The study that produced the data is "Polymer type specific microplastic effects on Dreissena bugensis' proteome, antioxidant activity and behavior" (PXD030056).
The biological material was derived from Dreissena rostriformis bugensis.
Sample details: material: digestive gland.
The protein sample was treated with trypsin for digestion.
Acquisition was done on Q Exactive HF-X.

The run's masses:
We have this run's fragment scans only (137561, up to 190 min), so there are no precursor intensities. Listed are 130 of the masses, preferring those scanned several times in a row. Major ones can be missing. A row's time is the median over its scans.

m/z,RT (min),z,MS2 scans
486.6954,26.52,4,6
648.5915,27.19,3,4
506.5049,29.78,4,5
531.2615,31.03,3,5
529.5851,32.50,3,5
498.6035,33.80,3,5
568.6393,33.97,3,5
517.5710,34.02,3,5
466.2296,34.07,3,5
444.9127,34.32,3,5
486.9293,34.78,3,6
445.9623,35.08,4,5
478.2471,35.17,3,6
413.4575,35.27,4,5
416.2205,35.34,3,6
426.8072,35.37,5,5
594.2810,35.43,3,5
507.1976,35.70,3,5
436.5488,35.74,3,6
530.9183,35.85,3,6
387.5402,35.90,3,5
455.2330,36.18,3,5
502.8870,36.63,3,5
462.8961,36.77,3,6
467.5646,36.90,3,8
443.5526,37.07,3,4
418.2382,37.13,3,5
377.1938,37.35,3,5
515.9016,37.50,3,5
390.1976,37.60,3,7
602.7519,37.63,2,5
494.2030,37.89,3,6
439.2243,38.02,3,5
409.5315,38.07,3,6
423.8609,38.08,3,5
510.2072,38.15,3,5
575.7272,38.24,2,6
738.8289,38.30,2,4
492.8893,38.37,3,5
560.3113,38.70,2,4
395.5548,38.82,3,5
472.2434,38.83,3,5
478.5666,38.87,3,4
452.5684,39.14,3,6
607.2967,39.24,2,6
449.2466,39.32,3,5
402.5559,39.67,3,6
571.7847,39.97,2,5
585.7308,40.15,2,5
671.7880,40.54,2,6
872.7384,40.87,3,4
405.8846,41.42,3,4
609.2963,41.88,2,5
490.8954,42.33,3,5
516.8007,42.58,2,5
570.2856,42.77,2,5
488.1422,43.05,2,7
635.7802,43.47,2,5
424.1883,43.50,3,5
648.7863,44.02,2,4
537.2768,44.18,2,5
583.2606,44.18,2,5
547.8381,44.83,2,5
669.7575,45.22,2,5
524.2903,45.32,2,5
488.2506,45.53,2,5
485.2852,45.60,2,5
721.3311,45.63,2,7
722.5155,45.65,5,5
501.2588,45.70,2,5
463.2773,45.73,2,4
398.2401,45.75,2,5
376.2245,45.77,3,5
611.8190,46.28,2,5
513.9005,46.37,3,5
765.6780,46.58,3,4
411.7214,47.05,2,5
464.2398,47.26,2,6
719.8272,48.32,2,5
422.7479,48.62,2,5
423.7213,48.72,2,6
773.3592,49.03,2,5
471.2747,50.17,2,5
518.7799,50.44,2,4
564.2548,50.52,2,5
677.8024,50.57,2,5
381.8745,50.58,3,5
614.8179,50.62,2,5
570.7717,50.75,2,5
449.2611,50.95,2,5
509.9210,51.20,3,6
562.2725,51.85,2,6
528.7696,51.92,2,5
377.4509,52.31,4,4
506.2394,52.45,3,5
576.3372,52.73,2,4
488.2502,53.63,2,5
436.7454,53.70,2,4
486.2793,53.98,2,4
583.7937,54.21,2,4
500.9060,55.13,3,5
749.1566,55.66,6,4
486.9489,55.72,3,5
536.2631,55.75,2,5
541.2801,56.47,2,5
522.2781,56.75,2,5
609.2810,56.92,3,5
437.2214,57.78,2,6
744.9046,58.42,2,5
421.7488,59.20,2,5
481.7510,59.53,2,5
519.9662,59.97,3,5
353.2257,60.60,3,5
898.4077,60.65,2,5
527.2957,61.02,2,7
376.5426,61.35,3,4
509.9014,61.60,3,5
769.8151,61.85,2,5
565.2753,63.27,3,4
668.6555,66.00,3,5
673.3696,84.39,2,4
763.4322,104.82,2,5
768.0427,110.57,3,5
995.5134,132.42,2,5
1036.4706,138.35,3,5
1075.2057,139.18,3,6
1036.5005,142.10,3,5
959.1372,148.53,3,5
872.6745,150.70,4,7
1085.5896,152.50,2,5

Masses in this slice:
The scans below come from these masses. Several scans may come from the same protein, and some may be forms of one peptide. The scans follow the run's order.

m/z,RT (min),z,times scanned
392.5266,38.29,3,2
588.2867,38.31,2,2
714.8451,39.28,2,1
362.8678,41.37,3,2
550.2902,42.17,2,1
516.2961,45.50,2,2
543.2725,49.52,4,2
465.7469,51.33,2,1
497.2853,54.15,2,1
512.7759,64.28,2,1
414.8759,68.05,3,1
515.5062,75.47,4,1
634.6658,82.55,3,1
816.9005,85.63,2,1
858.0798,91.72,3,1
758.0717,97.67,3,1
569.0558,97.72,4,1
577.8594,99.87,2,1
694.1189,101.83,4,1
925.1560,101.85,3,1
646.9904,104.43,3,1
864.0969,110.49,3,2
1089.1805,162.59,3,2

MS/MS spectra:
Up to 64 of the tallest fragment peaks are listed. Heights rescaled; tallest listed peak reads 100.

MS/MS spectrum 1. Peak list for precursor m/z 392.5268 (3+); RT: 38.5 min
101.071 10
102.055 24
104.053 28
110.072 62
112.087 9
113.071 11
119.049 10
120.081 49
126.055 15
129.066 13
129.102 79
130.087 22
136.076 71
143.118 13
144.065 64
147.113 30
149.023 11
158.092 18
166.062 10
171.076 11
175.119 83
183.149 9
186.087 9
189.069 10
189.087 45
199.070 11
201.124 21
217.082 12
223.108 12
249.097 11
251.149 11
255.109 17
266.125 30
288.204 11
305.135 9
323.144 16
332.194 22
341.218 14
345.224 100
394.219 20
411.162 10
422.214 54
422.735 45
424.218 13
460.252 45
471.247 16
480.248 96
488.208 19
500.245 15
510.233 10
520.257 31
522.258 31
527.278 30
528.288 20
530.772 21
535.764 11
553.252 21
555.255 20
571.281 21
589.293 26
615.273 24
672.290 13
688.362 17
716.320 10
Ions assigned: [(175.119, "y1"), (288.204, "y2"), (345.224, "y3"), (460.252, "y4"), (589.293, "y5"), (688.362, "y6"), (422.735, "y7^2"), (480.248, "y8^2"), (530.772, "y9^2"), (217.082, "b2"), (488.208, "b4"), (716.320, "b6"), (158.092, "y1-NH3"), (571.281, "y5-H2O"), (471.247, "y8-H2O^2"), (522.258, "y9-NH3^2"), (199.070, "b2-H2O"), (189.087, "a2"), (500.245, "int. DRVE"), (102.055, "E immonium"), (112.087, "R-NH3 immonium")]
Likeliest peptide: DTDRVEDGIR, probability 99%
Protein: Vinculin (DPMN_012852, A0A9D4N7T8, Dreissena polymorpha)

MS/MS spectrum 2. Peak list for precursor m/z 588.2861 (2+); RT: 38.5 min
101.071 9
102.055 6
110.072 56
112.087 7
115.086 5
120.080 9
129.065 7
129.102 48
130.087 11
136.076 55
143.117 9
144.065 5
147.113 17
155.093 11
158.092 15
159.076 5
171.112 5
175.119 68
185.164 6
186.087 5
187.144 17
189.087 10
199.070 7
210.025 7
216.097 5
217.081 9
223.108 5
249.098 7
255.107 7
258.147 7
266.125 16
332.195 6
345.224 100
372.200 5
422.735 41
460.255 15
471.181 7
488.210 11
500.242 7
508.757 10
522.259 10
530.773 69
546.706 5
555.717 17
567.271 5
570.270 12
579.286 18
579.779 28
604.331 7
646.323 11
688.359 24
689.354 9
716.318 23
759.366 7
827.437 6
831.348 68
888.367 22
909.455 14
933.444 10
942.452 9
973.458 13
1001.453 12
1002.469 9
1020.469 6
The same neutral mass as scan 1, at another charge and at about the same time. Recurring here: scan 1's b4, b6, y1, y3, y4, y6, y7^2 and y9^2.
Ions assigned: [(175.119, "y1"), (345.224, "y3"), (460.255, "y4"), (688.359, "y6"), (422.735, "y7^2"), (530.773, "y9^2"), (217.081, "b2"), (488.210, "b4"), (716.318, "b6"), (831.348, "b7"), (888.367, "b8"), (1001.453, "b9"), (158.092, "y1-NH3"), (827.437, "y7-NH3"), (522.259, "y9-NH3^2"), (199.070, "b2-H2O"), (471.181, "b4-NH3"), (189.087, "a2"), (973.458, "a9"), (579.286, "precursor-H2O^2"), (143.117, "int. GI-CO"), (171.112, "int. GI"), (102.055, "E immonium"), (112.087, "R-NH3 immonium")]
Likeliest peptide: DTDRVEDGIR, probability 99%
Protein: Vinculin (DPMN_012852, A0A9D4N7T8, Dreissena polymorpha)

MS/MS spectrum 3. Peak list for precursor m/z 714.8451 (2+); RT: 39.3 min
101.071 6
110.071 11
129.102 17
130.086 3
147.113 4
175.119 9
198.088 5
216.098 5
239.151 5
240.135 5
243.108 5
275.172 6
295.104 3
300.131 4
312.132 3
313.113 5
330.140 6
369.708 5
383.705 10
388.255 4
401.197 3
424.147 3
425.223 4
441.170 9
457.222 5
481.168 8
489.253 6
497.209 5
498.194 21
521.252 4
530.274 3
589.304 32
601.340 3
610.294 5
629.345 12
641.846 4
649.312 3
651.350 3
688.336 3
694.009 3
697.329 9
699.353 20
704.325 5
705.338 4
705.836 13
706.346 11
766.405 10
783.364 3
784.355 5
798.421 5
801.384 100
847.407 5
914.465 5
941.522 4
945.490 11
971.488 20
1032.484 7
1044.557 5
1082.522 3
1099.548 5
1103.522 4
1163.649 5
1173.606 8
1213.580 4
Ions assigned: [(175.119, "y1"), (589.304, "y5"), (704.325, "y6"), (801.384, "y7"), (401.197, "y7^2"), (914.465, "y8"), (971.488, "y9"), (1099.548, "y10"), (1213.580, "y11"), (216.098, "b2"), (330.140, "b3"), (783.364, "y7-H2O"), (784.355, "y7-NH3"), (1082.522, "y10-NH3"), (198.088, "b2-H2O"), (312.132, "b3-H2O"), (313.113, "b3-NH3"), (441.170, "b4-NH3"), (497.209, "b5-H2O"), (498.194, "b5-NH3"), (610.294, "b6-H2O"), (101.071, "a1"), (705.836, "precursor-H2O^2"), (243.108, "int. NQ"), (300.131, "int. NQG")]
Likeliest peptide: QSNQGIPDAQTNR, probability 99%
Protein: Vinculin (DPMN_012852, A0A9D4N7T8, Dreissena polymorpha)
Likely interfering peptide: MREIVHM(+15.99)QAGQC(+57.02)GNQIGAK, charge 3, m/z 715.34; its peaks: y1 147.113, y3 275.172, y4 388.255, b4 530.274, b5 629.345, b6 766.405, y8 847.407, y10 1032.484, y11 1103.522

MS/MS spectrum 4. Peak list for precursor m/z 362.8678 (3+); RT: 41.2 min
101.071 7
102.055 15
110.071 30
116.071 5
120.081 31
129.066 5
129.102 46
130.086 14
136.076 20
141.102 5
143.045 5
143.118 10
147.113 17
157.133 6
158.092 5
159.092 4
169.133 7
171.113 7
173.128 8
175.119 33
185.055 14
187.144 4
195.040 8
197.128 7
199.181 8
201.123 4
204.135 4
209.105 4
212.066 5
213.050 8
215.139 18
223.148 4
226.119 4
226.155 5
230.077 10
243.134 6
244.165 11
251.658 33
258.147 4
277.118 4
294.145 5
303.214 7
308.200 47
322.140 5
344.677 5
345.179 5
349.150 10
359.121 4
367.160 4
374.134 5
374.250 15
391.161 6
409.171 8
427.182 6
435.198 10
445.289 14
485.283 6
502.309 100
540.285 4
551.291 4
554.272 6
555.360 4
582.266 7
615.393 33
Ions assigned: [(175.119, "y1"), (303.214, "y2"), (374.250, "y3"), (445.289, "y4"), (223.148, "y4^2"), (502.309, "y5"), (251.658, "y5^2"), (615.393, "y6"), (308.200, "y6^2"), (230.077, "b2"), (359.121, "b3"), (158.092, "y1-NH3"), (485.283, "y5-NH3"), (212.066, "b2-H2O"), (213.050, "b2-NH3"), (101.071, "int. GA-CO"), (129.066, "int. GA"), (143.118, "int. IG-CO"), (171.113, "int. IG"), (215.139, "int. EI-CO"), (243.134, "int. EI"), (102.055, "E immonium")]
Likeliest peptide: DNEIIGAAKR, probability 99%
Protein: Vinculin (DPMN_012852, A0A9D4N7T8, Dreissena polymorpha)

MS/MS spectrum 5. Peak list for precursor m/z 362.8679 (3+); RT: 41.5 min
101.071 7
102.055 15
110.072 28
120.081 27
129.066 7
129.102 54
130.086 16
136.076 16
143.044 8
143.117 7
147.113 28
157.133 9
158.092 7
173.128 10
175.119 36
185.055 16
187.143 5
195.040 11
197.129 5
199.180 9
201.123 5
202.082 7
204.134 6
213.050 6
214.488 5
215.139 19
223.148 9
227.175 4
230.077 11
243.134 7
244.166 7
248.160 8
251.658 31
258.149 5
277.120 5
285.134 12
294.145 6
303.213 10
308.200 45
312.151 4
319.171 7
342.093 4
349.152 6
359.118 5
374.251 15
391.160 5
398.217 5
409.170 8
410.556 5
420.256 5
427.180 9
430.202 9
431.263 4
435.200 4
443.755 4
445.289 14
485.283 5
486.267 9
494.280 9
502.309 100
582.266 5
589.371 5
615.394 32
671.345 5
Same precursor as scan 4 and at about the same time. Recurring here: scan 4's y2, y3, y4, y4^2, y5, y5^2, y6 and y6^2.
Ions assigned: [(175.119, "y1"), (303.213, "y2"), (374.251, "y3"), (445.289, "y4"), (223.148, "y4^2"), (502.309, "y5"), (251.658, "y5^2"), (615.394, "y6"), (308.200, "y6^2"), (230.077, "b2"), (359.118, "b3"), (158.092, "y1-NH3"), (485.283, "y5-NH3"), (420.256, "y8-H2O^2"), (213.050, "b2-NH3"), (342.093, "b3-NH3"), (202.082, "a2"), (101.071, "int. GA-CO"), (129.066, "int. GA"), (199.180, "int. II-CO"), (215.139, "int. EI-CO"), (227.175, "int. II"), (243.134, "int. EI"), (102.055, "E immonium")]
Likeliest peptide: DNEIIGAAKR, probability 99%
Protein: Vinculin (DPMN_012852, A0A9D4N7T8, Dreissena polymorpha)

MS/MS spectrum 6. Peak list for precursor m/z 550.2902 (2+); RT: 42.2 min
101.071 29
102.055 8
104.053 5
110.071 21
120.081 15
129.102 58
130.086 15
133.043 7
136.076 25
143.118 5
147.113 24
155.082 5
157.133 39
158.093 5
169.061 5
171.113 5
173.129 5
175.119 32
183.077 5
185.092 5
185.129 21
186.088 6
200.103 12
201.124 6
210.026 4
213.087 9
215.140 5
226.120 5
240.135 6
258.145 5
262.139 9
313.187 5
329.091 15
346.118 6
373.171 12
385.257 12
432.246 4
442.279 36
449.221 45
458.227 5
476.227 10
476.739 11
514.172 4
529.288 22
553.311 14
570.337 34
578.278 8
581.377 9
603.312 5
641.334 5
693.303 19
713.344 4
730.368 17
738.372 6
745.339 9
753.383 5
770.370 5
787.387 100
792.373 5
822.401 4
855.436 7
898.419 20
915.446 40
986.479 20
Ions assigned: [(175.119, "y1"), (385.257, "y3"), (442.279, "y4"), (570.337, "y5"), (730.368, "y6"), (787.387, "y7"), (915.446, "y8"), (458.227, "y8^2"), (986.479, "y9"), (185.129, "b2"), (313.187, "b3"), (158.093, "y1-NH3"), (553.311, "y5-NH3"), (713.344, "y6-NH3"), (770.370, "y7-NH3"), (898.419, "y8-NH3"), (157.133, "a2"), (155.082, "int. GP"), (186.088, "int. QG"), (200.103, "int. AQ"), (346.118, "int. QGC(+57.02)"), (101.071, "Q immonium"), (133.043, "C(cam) immonium")]
Likeliest peptide: LAQGC(+57.02)QGPLR, probability 99%
Protein: Vinculin (DPMN_012852, A0A9D4N7T8, Dreissena polymorpha)

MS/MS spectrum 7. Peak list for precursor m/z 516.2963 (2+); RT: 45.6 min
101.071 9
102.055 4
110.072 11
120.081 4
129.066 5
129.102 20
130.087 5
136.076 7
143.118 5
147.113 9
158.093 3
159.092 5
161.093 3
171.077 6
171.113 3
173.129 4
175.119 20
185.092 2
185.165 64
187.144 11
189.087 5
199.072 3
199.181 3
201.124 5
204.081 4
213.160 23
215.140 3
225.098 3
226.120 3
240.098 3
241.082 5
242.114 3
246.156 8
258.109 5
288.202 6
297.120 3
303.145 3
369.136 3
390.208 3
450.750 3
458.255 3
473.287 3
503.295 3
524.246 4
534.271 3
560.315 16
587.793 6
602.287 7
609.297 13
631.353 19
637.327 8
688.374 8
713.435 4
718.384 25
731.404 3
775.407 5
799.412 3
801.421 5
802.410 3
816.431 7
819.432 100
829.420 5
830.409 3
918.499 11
Ions assigned: [(175.119, "y1"), (246.156, "y2"), (473.287, "y4"), (560.315, "y5"), (631.353, "y6"), (718.384, "y7"), (819.432, "y8"), (918.499, "y9"), (213.160, "b2"), (158.093, "y1-NH3"), (801.421, "y8-H2O"), (802.410, "y8-NH3"), (450.750, "y9-H2O^2"), (185.165, "a2"), (161.093, "int. TS-CO"), (171.077, "int. TS-H2O"), (173.129, "int. VT-CO"), (189.087, "int. TS"), (201.124, "int. VT")]
Likeliest peptide: IVTSASNIAR, probability 99%
Protein: Vinculin (DPMN_012852, A0A9D4N7T8, Dreissena polymorpha)

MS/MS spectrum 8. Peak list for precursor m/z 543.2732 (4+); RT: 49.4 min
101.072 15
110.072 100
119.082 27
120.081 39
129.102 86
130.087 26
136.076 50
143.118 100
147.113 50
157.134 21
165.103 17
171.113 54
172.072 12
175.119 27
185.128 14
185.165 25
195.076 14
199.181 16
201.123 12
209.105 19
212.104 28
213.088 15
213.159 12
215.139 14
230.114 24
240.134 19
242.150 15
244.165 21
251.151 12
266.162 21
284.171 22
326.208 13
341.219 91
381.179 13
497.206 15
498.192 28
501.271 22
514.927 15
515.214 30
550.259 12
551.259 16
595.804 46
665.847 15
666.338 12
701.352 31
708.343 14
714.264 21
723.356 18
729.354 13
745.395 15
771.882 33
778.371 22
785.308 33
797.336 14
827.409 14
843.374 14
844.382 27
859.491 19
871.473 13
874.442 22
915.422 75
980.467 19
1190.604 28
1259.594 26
Ions assigned: [(147.113, "y1"), (284.171, "y2"), (665.847, "y11^2"), (723.356, "y12^2"), (771.882, "y13^2"), (514.927, "y13^3"), (515.214, "b5"), (129.102, "y1-H2O"), (130.087, "y1-NH3"), (266.162, "y2-H2O"), (497.206, "b5-H2O"), (498.192, "b5-NH3"), (708.343, "b7-NH3"), (101.072, "a1"), (110.072, "H immonium"), (136.076, "Y immonium")]
Likeliest peptide: QSNQGIPDAQTNRDYVVHK, probability 90%
Protein: Vinculin (DPMN_012852, A0A9D4N7T8, Dreissena polymorpha)

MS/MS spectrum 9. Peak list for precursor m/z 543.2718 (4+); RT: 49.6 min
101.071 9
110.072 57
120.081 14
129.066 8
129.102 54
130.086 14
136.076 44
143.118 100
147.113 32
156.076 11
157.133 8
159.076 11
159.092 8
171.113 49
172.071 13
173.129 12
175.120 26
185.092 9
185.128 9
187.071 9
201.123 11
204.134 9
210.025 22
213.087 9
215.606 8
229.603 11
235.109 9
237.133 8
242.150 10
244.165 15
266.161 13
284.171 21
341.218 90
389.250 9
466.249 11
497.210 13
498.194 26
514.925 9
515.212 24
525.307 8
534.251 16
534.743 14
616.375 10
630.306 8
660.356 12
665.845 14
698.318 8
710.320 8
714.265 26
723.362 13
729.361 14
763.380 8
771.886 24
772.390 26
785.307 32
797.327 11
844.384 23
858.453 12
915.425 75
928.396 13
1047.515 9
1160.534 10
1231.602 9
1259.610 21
Same precursor as scan 8 and at about the same time. Recurring here: that scan's y1, y2, y11^2, y12^2, y13^2 and y13^3.
Ions assigned: [(147.113, "y1"), (284.171, "y2"), (665.845, "y11^2"), (723.362, "y12^2"), (771.886, "y13^2"), (514.925, "y13^3"), (129.102, "y1-H2O"), (130.086, "y1-NH3"), (266.161, "y2-H2O"), (497.210, "b5-H2O"), (498.194, "b5-NH3"), (101.071, "a1"), (110.072, "H immonium"), (136.076, "Y immonium"), (772.390, "y13^2 iso1")]
Likeliest peptide: QSNQGIPDAQTNRDYVVHK, probability 90%
Protein: Vinculin (DPMN_012852, A0A9D4N7T8, Dreissena polymorpha)

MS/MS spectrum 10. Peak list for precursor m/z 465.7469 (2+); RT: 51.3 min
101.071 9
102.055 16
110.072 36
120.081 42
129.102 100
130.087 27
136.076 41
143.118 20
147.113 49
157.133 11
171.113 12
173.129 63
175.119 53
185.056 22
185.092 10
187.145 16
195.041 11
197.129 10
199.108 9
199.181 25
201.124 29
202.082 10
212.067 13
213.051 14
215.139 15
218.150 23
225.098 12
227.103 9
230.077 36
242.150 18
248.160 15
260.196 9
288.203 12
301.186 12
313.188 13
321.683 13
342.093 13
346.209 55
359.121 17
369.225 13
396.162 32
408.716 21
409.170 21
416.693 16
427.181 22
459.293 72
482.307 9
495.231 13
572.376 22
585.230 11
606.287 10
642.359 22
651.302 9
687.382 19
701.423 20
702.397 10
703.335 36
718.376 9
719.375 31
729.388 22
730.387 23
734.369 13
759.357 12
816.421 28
Against scan 4, this peptide measures about 156.10 Da lighter. Recurring here: that scan's b2 and b3. Moved by the same mass: scan 4's y2 to 147.113 (y1 here), y3 to 218.150 (y2 here), y5 to 346.209 (y4 here), y6 to 459.293 (y5 here).
Ions assigned: [(147.113, "y1"), (218.150, "y2"), (346.209, "y4"), (459.293, "y5"), (572.376, "y6"), (701.423, "y7"), (230.077, "b2"), (359.121, "b3"), (129.102, "y1-H2O"), (130.087, "y1-NH3"), (201.124, "y2-NH3"), (212.067, "b2-H2O"), (213.051, "b2-NH3"), (342.093, "b3-NH3"), (202.082, "a2"), (242.150, "int. IGA"), (313.188, "int. IGAA"), (102.055, "E immonium")]
Likeliest peptide: DNEIIGAAK, probability 99%
Protein: Vinculin (DPMN_012852, A0A9D4N7T8, Dreissena polymorpha)

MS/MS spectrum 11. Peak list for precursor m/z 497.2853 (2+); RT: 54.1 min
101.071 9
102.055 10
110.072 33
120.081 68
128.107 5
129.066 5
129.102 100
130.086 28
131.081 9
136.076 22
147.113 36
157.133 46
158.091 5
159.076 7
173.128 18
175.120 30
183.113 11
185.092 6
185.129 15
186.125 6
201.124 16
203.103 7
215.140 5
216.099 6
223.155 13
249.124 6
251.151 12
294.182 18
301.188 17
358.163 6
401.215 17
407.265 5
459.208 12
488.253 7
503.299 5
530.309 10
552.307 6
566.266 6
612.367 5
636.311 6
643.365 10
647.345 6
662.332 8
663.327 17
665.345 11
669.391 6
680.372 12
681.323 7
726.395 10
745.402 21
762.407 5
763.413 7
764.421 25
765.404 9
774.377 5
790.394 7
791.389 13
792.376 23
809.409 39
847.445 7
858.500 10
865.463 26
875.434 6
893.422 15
Ions assigned: [(147.113, "y1"), (294.182, "y2"), (407.265, "y3"), (665.345, "y5"), (764.421, "y6"), (865.463, "y7"), (847.445, "b7"), (129.102, "y1-H2O"), (130.086, "y1-NH3"), (647.345, "y5-H2O"), (358.163, "int. VEE"), (459.208, "int. TVEE"), (102.055, "E immonium"), (120.081, "F immonium")]
Likeliest peptide: KTVEEIFK, probability 99%
Protein: Vinculin (DPMN_012852, A0A9D4N7T8, Dreissena polymorpha)

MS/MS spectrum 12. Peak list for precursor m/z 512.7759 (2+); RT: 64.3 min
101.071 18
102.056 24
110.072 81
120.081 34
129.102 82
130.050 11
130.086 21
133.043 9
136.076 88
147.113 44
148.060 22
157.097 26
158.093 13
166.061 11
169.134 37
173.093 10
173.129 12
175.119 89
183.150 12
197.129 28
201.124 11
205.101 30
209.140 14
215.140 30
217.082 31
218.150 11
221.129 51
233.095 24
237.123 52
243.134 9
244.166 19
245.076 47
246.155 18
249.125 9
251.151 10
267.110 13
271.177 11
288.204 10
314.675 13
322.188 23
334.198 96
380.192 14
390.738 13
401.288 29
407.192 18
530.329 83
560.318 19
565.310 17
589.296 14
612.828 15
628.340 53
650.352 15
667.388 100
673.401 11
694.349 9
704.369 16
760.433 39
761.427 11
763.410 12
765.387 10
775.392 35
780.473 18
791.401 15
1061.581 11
Ions assigned: [(175.119, "y1"), (288.204, "y2"), (401.288, "y3"), (530.329, "y4"), (667.388, "y5"), (334.198, "y5^2"), (780.473, "y6"), (390.738, "y6^2"), (245.076, "b2"), (158.093, "y1-NH3"), (271.177, "y2-NH3"), (217.082, "a2"), (380.192, "int. EIH"), (102.056, "E immonium"), (110.072, "H immonium")]
Likeliest peptide: DEIHEIIR, probability 99%
Protein: Vinculin (DPMN_012852, A0A9D4N7T8, Dreissena polymorpha)

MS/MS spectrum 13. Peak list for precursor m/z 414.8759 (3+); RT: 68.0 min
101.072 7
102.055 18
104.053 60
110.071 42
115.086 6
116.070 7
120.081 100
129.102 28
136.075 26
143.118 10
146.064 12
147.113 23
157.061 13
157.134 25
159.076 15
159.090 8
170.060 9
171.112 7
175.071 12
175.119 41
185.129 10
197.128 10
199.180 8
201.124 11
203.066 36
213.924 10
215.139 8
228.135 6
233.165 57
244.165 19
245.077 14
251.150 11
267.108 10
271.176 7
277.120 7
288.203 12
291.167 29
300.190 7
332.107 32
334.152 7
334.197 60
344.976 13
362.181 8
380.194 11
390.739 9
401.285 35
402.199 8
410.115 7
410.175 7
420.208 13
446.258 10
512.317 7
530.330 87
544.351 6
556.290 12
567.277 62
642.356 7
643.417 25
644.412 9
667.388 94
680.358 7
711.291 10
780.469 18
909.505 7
Compared with scan 12, the neutral mass is about 218.07 Da heavier. The peaks in common include scan 12's y1, y2, y3, y4, y5, y5^2, y6 and y6^2.
Ions assigned: [(175.119, "y1"), (288.203, "y2"), (401.285, "y3"), (530.330, "y4"), (667.388, "y5"), (334.197, "y5^2"), (780.469, "y6"), (390.739, "y6^2"), (909.505, "y7"), (556.290, "y9^2"), (271.176, "y2-NH3"), (512.317, "y4-H2O"), (446.258, "y7-H2O^2"), (332.107, "int. SDE"), (362.181, "int. EIH-H2O"), (380.194, "int. EIH"), (102.055, "E immonium"), (104.053, "M immonium"), (110.071, "H immonium")]
Likeliest peptide: MSDEIHEIIR, probability 99%
Protein: Vinculin (DPMN_012852, A0A9D4N7T8, Dreissena polymorpha)

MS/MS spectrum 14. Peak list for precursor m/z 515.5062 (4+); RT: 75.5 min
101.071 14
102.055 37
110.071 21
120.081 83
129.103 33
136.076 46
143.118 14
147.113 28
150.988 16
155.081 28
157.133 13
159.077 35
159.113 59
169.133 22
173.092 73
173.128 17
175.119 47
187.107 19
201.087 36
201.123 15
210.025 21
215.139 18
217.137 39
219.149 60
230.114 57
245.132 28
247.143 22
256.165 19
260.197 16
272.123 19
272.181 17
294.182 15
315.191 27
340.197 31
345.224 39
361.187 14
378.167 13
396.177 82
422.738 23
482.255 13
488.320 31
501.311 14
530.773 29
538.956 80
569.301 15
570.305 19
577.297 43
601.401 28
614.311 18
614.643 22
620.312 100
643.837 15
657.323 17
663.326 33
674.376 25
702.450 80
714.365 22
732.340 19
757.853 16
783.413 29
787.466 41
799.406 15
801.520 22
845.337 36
Compared with scan 1, the neutral mass is about 883.44 Da heavier. Shared peaks include that scan's y1, y3, y7^2 and y9^2.
Ions assigned: [(175.119, "y1"), (345.224, "y3"), (422.738, "y7^2"), (530.773, "y9^2"), (482.255, "y12^3"), (538.956, "y14^3"), (577.297, "y15^3"), (620.312, "y16^3"), (663.326, "y17^3"), (201.087, "b2"), (714.365, "y12-NH3^2"), (173.092, "a2"), (102.055, "E immonium")]
Likeliest peptide: AEEDGILRDTDRVEDGIR, probability 99%
Protein: Vinculin (DPMN_012852, A0A9D4N7T8, Dreissena polymorpha)

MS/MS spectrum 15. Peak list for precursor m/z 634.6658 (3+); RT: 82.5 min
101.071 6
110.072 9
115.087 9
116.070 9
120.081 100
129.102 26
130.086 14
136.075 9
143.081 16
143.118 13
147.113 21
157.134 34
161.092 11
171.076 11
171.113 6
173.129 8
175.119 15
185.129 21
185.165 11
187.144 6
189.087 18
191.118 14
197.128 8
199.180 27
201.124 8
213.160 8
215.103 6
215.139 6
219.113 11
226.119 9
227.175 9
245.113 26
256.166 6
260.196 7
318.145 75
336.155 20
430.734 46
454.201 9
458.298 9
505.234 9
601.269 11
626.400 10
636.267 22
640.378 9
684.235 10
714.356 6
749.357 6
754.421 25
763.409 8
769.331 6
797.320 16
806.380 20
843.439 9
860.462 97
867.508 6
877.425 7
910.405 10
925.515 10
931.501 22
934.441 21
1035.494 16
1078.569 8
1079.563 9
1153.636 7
Ions assigned: [(175.119, "y1"), (505.234, "y4"), (636.267, "y5"), (749.357, "y6"), (806.380, "y7"), (877.425, "y8"), (934.441, "y9"), (1035.494, "y10"), (640.378, "b5"), (754.421, "b6"), (867.508, "b7"), (1153.636, "b11"), (191.118, "b3-H2O^2"), (1079.563, "b10-NH3"), (101.071, "Q immonium")]
Likeliest peptide: LRELQNLTGAGIMNSER, probability 99%
Protein: Vinculin (DPMN_012852, A0A9D4N7T8, Dreissena polymorpha)

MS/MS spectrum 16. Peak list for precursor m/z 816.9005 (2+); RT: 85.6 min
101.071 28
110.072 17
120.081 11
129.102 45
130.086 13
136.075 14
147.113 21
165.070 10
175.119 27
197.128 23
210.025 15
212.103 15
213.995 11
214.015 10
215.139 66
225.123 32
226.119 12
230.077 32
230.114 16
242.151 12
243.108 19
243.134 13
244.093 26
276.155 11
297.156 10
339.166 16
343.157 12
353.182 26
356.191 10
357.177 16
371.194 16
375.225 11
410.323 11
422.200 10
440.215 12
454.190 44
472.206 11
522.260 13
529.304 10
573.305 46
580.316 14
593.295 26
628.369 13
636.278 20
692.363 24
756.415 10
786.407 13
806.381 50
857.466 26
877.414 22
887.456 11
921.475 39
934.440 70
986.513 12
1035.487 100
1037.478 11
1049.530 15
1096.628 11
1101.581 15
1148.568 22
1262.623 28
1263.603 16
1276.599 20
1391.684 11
Against scan 15, this peptide measures about 269.19 Da lighter. Shared peaks include that scan's y1, y5, y7, y8, y9 and y10. Moved by the same mass: that scan's b5 to 371.194 (b3 here).
Ions assigned: [(175.119, "y1"), (636.278, "y5"), (806.381, "y7"), (877.414, "y8"), (934.440, "y9"), (1035.487, "y10"), (1148.568, "y11"), (1262.623, "y12"), (243.134, "b2"), (371.194, "b3"), (225.123, "b2-H2O"), (353.182, "b3-H2O"), (580.316, "b5-H2O"), (215.139, "a2"), (212.103, "int. TGA-H2O"), (230.114, "int. TGA"), (242.151, "int. AGI"), (356.191, "int. LQN"), (101.071, "Q immonium")]
Likeliest peptide: ELQNLTGAGIMNSER, probability 99%
Protein: Vinculin (DPMN_012852, A0A9D4N7T8, Dreissena polymorpha)

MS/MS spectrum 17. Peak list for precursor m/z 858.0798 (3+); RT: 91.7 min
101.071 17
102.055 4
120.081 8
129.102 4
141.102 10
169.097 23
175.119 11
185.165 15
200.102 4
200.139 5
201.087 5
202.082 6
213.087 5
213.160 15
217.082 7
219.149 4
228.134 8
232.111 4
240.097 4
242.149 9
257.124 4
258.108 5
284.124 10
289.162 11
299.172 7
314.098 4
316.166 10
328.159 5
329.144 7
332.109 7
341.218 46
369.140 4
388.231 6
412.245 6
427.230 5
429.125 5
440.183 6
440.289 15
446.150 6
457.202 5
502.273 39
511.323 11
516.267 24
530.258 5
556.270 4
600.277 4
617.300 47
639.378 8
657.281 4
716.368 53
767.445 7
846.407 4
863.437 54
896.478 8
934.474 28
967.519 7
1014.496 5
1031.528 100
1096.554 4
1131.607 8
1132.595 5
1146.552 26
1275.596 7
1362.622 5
Ions assigned: [(175.119, "y1"), (289.162, "y2"), (388.231, "y3"), (502.273, "y4"), (617.300, "y5"), (716.368, "y6"), (863.437, "y7"), (934.474, "y8"), (1031.528, "y9"), (516.267, "y9^2"), (1146.552, "y10"), (1275.596, "y11"), (1362.622, "y12"), (213.160, "b2"), (341.218, "b3"), (440.289, "b4"), (511.323, "b5"), (639.378, "b6"), (767.445, "b7"), (896.478, "b8"), (967.519, "b9"), (1096.554, "b10"), (600.277, "y5-NH3"), (846.407, "y7-NH3"), (1014.496, "y9-NH3"), (185.165, "a2"), (141.102, "int. PA-CO"), (169.097, "int. PA"), (200.102, "int. AQ"), (200.139, "int. QV-CO"), (201.087, "int. EA"), (202.082, "int. NS"), (213.087, "int. DP"), (217.082, "int. SE"), (228.134, "int. QV"), (240.097, "int. QE-H2O"), (242.149, "int. LQ"), (257.124, "int. QQ"), (258.108, "int. QE"), (284.124, "int. DPA"), (299.172, "int. QVA"), (314.098, "int. SED-H2O"), (316.166, "int. PAF"), (328.159, "int. AQQ"), (329.144, "int. QEA"), (332.109, "int. SED"), (427.230, "int. QVAQ"), (446.150, "int. NSED"), (457.202, "int. AQQE"), (530.258, "int. PAFVD"), (101.071, "Q immonium"), (102.055, "E immonium"), (120.081, "F immonium")]
Likeliest peptide: VLQVAQQEAENSEDPAFVDNVNR, probability 99%
Protein: Vinculin (DPMN_012852, A0A9D4N7T8, Dreissena polymorpha)

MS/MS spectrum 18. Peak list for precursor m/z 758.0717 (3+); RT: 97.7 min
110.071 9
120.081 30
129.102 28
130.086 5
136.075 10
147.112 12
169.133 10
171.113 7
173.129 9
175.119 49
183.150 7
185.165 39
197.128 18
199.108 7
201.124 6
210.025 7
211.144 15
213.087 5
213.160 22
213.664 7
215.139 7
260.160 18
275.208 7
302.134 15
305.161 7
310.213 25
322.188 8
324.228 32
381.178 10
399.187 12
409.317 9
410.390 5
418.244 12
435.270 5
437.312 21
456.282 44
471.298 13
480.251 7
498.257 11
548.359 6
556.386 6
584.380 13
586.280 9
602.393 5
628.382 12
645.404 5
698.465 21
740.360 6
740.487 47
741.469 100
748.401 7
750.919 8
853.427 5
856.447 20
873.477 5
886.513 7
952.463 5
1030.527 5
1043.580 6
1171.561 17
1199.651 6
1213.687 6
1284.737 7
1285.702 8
Ions assigned: [(147.112, "y1"), (275.208, "y2"), (1043.580, "y8"), (1213.687, "y10"), (1284.737, "y11"), (856.447, "y15^2"), (1030.527, "y18^2"), (213.160, "b2"), (129.102, "y1-H2O"), (130.086, "y1-NH3"), (185.165, "a2"), (110.071, "H immonium"), (120.081, "F immonium")]
Likeliest peptide: IVFSNPDSQAAVEHFELLKK, probability 90%
Protein: Vinculin (DPMN_012852, A0A9D4N7T8, Dreissena polymorpha)

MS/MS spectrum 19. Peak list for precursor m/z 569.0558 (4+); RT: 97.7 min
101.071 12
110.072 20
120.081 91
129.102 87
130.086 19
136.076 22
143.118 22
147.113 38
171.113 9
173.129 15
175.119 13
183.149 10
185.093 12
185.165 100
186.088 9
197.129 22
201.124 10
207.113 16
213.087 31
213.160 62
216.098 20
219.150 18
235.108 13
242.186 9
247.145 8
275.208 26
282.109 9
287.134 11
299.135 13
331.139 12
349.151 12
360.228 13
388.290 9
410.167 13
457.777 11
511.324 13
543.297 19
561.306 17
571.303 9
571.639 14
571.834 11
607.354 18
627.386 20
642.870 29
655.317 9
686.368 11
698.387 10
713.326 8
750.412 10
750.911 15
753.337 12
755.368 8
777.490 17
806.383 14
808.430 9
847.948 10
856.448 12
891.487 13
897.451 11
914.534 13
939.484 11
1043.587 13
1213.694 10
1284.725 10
Ions assigned: [(147.113, "y1"), (275.208, "y2"), (388.290, "y3"), (777.490, "y6"), (914.534, "y7"), (457.777, "y7^2"), (1043.587, "y8"), (571.834, "y9^2"), (1213.694, "y10"), (607.354, "y10^2"), (1284.725, "y11"), (642.870, "y11^2"), (750.412, "y13^2"), (856.448, "y15^2"), (571.303, "y15^3"), (213.160, "b2"), (360.228, "b3"), (561.306, "b5"), (129.102, "y1-H2O"), (130.086, "y1-NH3"), (698.387, "y12-NH3^2"), (847.948, "y15-NH3^2"), (543.297, "b5-H2O"), (755.368, "b7-H2O"), (185.165, "a2"), (143.118, "int. AV-CO"), (171.113, "int. AV"), (185.093, "int. PD-CO"), (207.113, "int. FS-CO"), (213.087, "int. PD"), (216.098, "int. SQ"), (219.150, "int. VF-CO"), (235.108, "int. FS"), (242.186, "int. LK"), (247.145, "int. VF"), (287.134, "int. SQA"), (299.135, "int. SNP"), (331.139, "int. FSN-H2O"), (349.151, "int. FSN"), (101.071, "Q immonium"), (110.072, "H immonium"), (120.081, "F immonium"), (571.639, "y15^3 iso1"), (750.911, "y13^2 iso1")]
Likeliest peptide: IVFSNPDSQAAVEHFELLKK selected as M+1, probability 99%
Protein: Vinculin (DPMN_012852, A0A9D4N7T8, Dreissena polymorpha)

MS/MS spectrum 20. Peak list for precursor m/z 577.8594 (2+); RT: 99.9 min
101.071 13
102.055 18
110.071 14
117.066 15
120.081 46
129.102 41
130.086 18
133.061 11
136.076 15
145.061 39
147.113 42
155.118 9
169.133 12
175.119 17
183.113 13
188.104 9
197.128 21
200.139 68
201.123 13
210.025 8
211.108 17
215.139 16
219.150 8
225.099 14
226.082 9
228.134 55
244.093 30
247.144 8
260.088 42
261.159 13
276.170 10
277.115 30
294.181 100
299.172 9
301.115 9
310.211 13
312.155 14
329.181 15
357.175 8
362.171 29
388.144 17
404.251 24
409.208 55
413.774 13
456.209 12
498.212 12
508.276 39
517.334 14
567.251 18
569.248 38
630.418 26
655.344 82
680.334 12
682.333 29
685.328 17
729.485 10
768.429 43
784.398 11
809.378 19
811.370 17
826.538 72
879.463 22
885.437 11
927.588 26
Ions assigned: [(147.113, "y1"), (404.251, "y4"), (517.334, "y5"), (630.418, "y6"), (729.485, "y7"), (826.538, "y8"), (413.774, "y8^2"), (927.588, "y9"), (228.134, "b2"), (329.181, "b3"), (129.102, "y1-H2O"), (130.086, "y1-NH3"), (211.108, "b2-NH3"), (312.155, "b3-NH3"), (409.208, "b4-NH3"), (508.276, "b5-NH3"), (200.139, "a2"), (310.211, "int. PVL")]
Likeliest peptide: NLTPVLISGIK, probability 98%
Protein: Vinculin (DPMN_012852, A0A9D4N7T8, Dreissena polymorpha)

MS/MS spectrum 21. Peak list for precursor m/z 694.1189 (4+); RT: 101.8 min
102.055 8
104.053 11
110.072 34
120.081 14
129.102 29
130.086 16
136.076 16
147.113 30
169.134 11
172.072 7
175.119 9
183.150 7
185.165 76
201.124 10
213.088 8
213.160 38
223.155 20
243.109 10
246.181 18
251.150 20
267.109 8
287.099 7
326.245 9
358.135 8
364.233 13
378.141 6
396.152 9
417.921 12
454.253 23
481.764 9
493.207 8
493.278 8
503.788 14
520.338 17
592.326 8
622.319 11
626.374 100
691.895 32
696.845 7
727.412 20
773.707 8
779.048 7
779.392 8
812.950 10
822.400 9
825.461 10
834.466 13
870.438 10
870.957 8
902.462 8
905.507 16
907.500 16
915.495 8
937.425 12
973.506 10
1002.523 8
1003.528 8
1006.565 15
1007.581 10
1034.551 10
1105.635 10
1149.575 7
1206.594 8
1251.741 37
Ions assigned: [(147.113, "y1"), (246.181, "y2"), (520.338, "y9^2"), (1251.741, "y11"), (626.374, "y11^2"), (417.921, "y11^3"), (691.895, "y12^2"), (727.412, "y13^2"), (812.950, "y15^2"), (779.048, "y21^3"), (213.160, "b2"), (326.245, "b3"), (834.466, "b7"), (905.507, "b8"), (1034.551, "b9"), (1149.575, "b10"), (1206.594, "b11"), (129.102, "y1-H2O"), (130.086, "y1-NH3"), (185.165, "a2"), (172.072, "int. GN"), (201.124, "int. LS"), (213.088, "int. PD"), (223.155, "int. LH-CO"), (243.109, "int. GNA"), (251.150, "int. LH"), (267.109, "int. HE"), (287.099, "int. DGN"), (358.135, "int. DGNA"), (364.233, "int. ILH"), (378.141, "int. HEE-H2O"), (396.152, "int. HEE"), (493.278, "int. ILHE"), (102.055, "E immonium"), (104.053, "M immonium"), (110.072, "H immonium")]
Likeliest peptide: LVILHEEAEDGNAMPDLSRPIQVVK, probability 99%
Protein: Vinculin (DPMN_012852, A0A9D4N7T8, Dreissena polymorpha)

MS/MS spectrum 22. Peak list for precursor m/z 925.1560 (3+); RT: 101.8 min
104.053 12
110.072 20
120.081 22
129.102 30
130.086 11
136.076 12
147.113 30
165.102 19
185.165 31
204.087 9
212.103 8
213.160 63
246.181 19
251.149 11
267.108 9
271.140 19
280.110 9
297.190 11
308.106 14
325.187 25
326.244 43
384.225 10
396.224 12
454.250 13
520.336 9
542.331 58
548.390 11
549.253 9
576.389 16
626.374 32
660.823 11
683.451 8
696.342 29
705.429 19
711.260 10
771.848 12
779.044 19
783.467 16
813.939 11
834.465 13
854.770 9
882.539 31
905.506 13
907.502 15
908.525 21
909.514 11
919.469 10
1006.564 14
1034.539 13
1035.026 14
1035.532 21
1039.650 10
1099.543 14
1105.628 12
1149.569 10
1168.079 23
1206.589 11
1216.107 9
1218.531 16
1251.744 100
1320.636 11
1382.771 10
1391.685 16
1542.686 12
Same neutral mass as scan 21, at another charge and at about the same time. Shared peaks include scan 21's b9, b10, b11, y1, y2, y9^2, y11 and y11^2.
Ions assigned: [(147.113, "y1"), (246.181, "y2"), (683.451, "y6"), (1039.650, "y9"), (520.336, "y9^2"), (1251.744, "y11"), (626.374, "y11^2"), (1382.771, "y12"), (1035.026, "y19^2"), (1099.543, "y20^2"), (1168.079, "y21^2"), (213.160, "b2"), (326.244, "b3"), (576.389, "b5"), (705.429, "b6"), (834.465, "b7"), (905.506, "b8"), (1034.539, "b9"), (1149.569, "b10"), (1206.589, "b11"), (1320.636, "b12"), (660.823, "b12^2"), (1391.685, "b13"), (696.342, "b13^2"), (129.102, "y1-H2O"), (130.086, "y1-NH3"), (1216.107, "y22-NH3^2"), (185.165, "a2"), (548.390, "a5"), (919.469, "precursor-NH3^3"), (251.149, "int. LH"), (267.108, "int. HE"), (104.053, "M immonium"), (110.072, "H immonium"), (1035.532, "y19^2 iso1")]
Likeliest peptide: LVILHEEAEDGNAMPDLSRPIQVVK, probability 99%
Protein: Vinculin (DPMN_012852, A0A9D4N7T8, Dreissena polymorpha)

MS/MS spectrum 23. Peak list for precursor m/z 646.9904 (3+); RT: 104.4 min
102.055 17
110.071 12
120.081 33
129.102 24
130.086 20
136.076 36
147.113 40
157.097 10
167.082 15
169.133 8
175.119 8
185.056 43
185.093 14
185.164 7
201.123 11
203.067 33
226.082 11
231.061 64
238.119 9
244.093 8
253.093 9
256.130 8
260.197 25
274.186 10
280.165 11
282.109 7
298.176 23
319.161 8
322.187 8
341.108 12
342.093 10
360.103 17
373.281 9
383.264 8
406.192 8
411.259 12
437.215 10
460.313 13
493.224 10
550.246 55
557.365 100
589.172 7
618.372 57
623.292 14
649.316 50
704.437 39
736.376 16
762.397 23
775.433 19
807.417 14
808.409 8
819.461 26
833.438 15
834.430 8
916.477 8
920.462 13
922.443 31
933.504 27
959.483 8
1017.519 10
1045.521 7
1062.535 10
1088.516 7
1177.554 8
Ions assigned: [(147.113, "y1"), (319.161, "y3"), (406.192, "y4"), (493.224, "y5"), (550.246, "y6"), (649.316, "y7"), (762.397, "y8"), (833.438, "y9"), (920.462, "y10"), (1017.519, "y11"), (322.187, "b3"), (437.215, "b4"), (623.292, "b5"), (736.376, "b6"), (807.417, "b7"), (922.443, "b8"), (1177.554, "b11"), (129.102, "y1-H2O"), (130.086, "y1-NH3"), (1088.516, "b10-H2O"), (238.119, "int. PSA-H2O"), (256.130, "int. PSA"), (110.071, "H immonium")]
Likeliest peptide: LAHDWLADPSALVGSSGDK, probability 99%
Protein: Vinculin (DPMN_012852, A0A9D4N7T8, Dreissena polymorpha)

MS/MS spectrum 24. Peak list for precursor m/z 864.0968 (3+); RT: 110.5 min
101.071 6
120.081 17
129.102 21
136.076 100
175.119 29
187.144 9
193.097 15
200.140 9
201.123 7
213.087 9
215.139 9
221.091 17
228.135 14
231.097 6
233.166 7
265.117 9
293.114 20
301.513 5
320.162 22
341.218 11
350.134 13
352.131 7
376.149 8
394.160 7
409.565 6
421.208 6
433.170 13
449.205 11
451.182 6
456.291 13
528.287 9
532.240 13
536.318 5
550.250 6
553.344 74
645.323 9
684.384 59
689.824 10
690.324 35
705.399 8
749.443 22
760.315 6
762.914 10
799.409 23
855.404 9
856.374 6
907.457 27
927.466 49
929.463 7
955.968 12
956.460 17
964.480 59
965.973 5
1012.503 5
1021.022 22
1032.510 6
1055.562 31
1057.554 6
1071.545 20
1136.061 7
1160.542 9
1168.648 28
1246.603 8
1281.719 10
Ions assigned: [(175.119, "y1"), (456.291, "y4"), (553.344, "y5"), (684.384, "y6"), (799.409, "y7"), (927.466, "y8"), (1055.562, "y9"), (528.287, "y9^2"), (1168.648, "y10"), (705.399, "y12^2"), (762.914, "y13^2"), (907.457, "y16^2"), (964.480, "y17^2"), (1021.022, "y18^2"), (1071.545, "y19^2"), (1136.061, "y20^2"), (320.162, "b3"), (449.205, "b4"), (550.250, "b5"), (536.318, "y5-NH3"), (955.968, "y17-NH3^2"), (1012.503, "y18-NH3^2"), (532.240, "b5-H2O"), (645.323, "b6-H2O"), (129.102, "a2"), (421.208, "a4"), (187.144, "int. TI-CO"), (193.097, "int. GY-CO"), (200.140, "int. IN-CO"), (213.087, "int. ET-H2O"), (215.139, "int. TI"), (221.091, "int. GY"), (228.135, "int. IN"), (231.097, "int. ET"), (265.117, "int. YE-CO"), (293.114, "int. YE"), (350.134, "int. GYE"), (376.149, "int. YET-H2O"), (394.160, "int. YET"), (451.182, "int. GYET"), (101.071, "Q immonium"), (136.076, "Y immonium")]
Likeliest peptide: VGYETINSSDDQILKQDMPPALR, probability 99%
Protein: Vinculin (DPMN_012852, A0A9D4N7T8, Dreissena polymorpha)

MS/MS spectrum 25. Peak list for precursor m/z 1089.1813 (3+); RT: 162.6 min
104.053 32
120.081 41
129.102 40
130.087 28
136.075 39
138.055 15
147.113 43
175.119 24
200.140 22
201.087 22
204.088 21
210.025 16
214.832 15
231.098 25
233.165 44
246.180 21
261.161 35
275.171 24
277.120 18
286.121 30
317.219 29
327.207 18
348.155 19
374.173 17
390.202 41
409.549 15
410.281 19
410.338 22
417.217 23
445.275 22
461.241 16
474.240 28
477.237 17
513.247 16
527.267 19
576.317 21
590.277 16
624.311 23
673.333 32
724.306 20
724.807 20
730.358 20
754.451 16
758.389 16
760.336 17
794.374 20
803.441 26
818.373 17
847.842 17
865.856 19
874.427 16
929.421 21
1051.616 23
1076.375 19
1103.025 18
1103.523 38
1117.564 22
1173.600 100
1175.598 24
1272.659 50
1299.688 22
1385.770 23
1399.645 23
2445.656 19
Ions assigned: [(147.113, "y1"), (246.180, "y2"), (317.219, "y3"), (445.275, "y4"), (576.317, "y5"), (803.441, "y7"), (1173.600, "y11"), (1272.659, "y12"), (1385.770, "y13"), (417.217, "b4"), (474.240, "b5"), (673.333, "b7"), (730.358, "b8"), (129.102, "y1-H2O"), (130.087, "y1-NH3"), (286.121, "b3-H2O"), (527.267, "b6-H2O"), (929.421, "b10-NH3"), (374.173, "int. EML"), (104.053, "M immonium")]
Likeliest peptide: ATMLGAQGSEEDQEATEMLVGNAQNLMQAVK selected as M+1, probability 90%
Protein: Vinculin (DPMN_012852, A0A9D4N7T8, Dreissena polymorpha)

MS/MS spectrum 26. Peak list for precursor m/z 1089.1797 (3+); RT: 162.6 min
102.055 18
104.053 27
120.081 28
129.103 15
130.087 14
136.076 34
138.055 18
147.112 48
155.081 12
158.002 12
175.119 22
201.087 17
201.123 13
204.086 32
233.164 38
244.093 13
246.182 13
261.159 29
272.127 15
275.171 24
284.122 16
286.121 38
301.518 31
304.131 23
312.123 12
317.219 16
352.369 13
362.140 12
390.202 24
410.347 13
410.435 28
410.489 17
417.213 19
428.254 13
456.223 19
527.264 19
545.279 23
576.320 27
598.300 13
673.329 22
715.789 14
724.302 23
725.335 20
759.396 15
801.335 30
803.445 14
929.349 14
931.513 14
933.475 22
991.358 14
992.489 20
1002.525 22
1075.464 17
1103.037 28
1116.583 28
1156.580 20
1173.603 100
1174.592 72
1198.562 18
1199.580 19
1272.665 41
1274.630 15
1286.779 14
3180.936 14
Ions assigned: [(147.112, "y1"), (246.182, "y2"), (317.219, "y3"), (576.320, "y5"), (803.445, "y7"), (931.513, "y8"), (1002.525, "y9"), (1116.583, "y10"), (1173.603, "y11"), (1272.665, "y12"), (304.131, "b3"), (417.213, "b4"), (545.279, "b6"), (673.329, "b7"), (1075.464, "b11"), (129.103, "y1-H2O"), (130.087, "y1-NH3"), (428.254, "y4-NH3"), (1156.580, "y11-NH3"), (155.081, "b2-H2O"), (286.121, "b3-H2O"), (456.223, "b5-H2O"), (527.264, "b6-H2O"), (201.087, "int. EA"), (244.093, "int. DQ"), (362.140, "int. TEM"), (102.055, "E immonium"), (104.053, "M immonium")]
Likeliest peptide: ATMLGAQGSEEDQEATEMLVGNAQNLMQAVK selected as M+1, probability 99%
Protein: Vinculin (DPMN_012852, A0A9D4N7T8, Dreissena polymorpha)

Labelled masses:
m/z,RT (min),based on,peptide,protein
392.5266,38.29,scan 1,DTDRVEDGIR,Vinculin (A0A9D4N7T8)
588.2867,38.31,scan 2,DTDRVEDGIR,Vinculin (A0A9D4N7T8)
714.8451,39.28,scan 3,QSNQGIPDAQTNR,Vinculin (A0A9D4N7T8)
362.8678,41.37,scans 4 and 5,DNEIIGAAKR,Vinculin (A0A9D4N7T8)
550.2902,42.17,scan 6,LAQGC(+57.02)QGPLR,Vinculin (A0A9D4N7T8)
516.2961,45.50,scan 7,IVTSASNIAR,Vinculin (A0A9D4N7T8)
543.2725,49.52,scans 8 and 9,QSNQGIPDAQTNRDYVVHK,Vinculin (A0A9D4N7T8)
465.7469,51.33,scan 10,DNEIIGAAK,Vinculin (A0A9D4N7T8)
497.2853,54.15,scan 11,KTVEEIFK,Vinculin (A0A9D4N7T8)
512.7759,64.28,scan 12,DEIHEIIR,Vinculin (A0A9D4N7T8)
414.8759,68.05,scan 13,MSDEIHEIIR,Vinculin (A0A9D4N7T8)
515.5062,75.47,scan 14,AEEDGILRDTDRVEDGIR,Vinculin (A0A9D4N7T8)
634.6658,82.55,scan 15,LRELQNLTGAGIMNSER,Vinculin (A0A9D4N7T8)
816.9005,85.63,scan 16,ELQNLTGAGIMNSER,Vinculin (A0A9D4N7T8)
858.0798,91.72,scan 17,VLQVAQQEAENSEDPAFVDNVNR,Vinculin (A0A9D4N7T8)
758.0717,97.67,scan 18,IVFSNPDSQAAVEHFELLKK,Vinculin (A0A9D4N7T8)
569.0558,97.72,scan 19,IVFSNPDSQAAVEHFELLKK selected as M+1,Vinculin (A0A9D4N7T8)
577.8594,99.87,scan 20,NLTPVLISGIK,Vinculin (A0A9D4N7T8)
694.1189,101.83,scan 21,LVILHEEAEDGNAMPDLSRPIQVVK,Vinculin (A0A9D4N7T8)
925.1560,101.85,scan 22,LVILHEEAEDGNAMPDLSRPIQVVK,Vinculin (A0A9D4N7T8)
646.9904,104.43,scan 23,LAHDWLADPSALVGSSGDK,Vinculin (A0A9D4N7T8)
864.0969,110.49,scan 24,VGYETINSSDDQILKQDMPPALR,Vinculin (A0A9D4N7T8)
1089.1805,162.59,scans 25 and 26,ATMLGAQGSEEDQEATEMLVGNAQNLMQAVK selected as M+1,Vinculin (A0A9D4N7T8)

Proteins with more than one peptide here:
- Scans 1, 2, 3, 4, 5, 6, 7, 8, 9, 10, 11, 12, 13, 14, 15, 16, 17, 18, 19, 20, 21, 22, 23, 24, 25 and 26: 20 peptides of Vinculin (DPMN_012852, A0A9D4N7T8, Dreissena polymorpha). These scans cover residues 4-28, 37-59, 180-190, 197-225, 258-276, 340-356, 402-411, 530-537, 555-574, 599-616, 623-632, 637-659, 861-870 and 948-978 of its 1009 residues.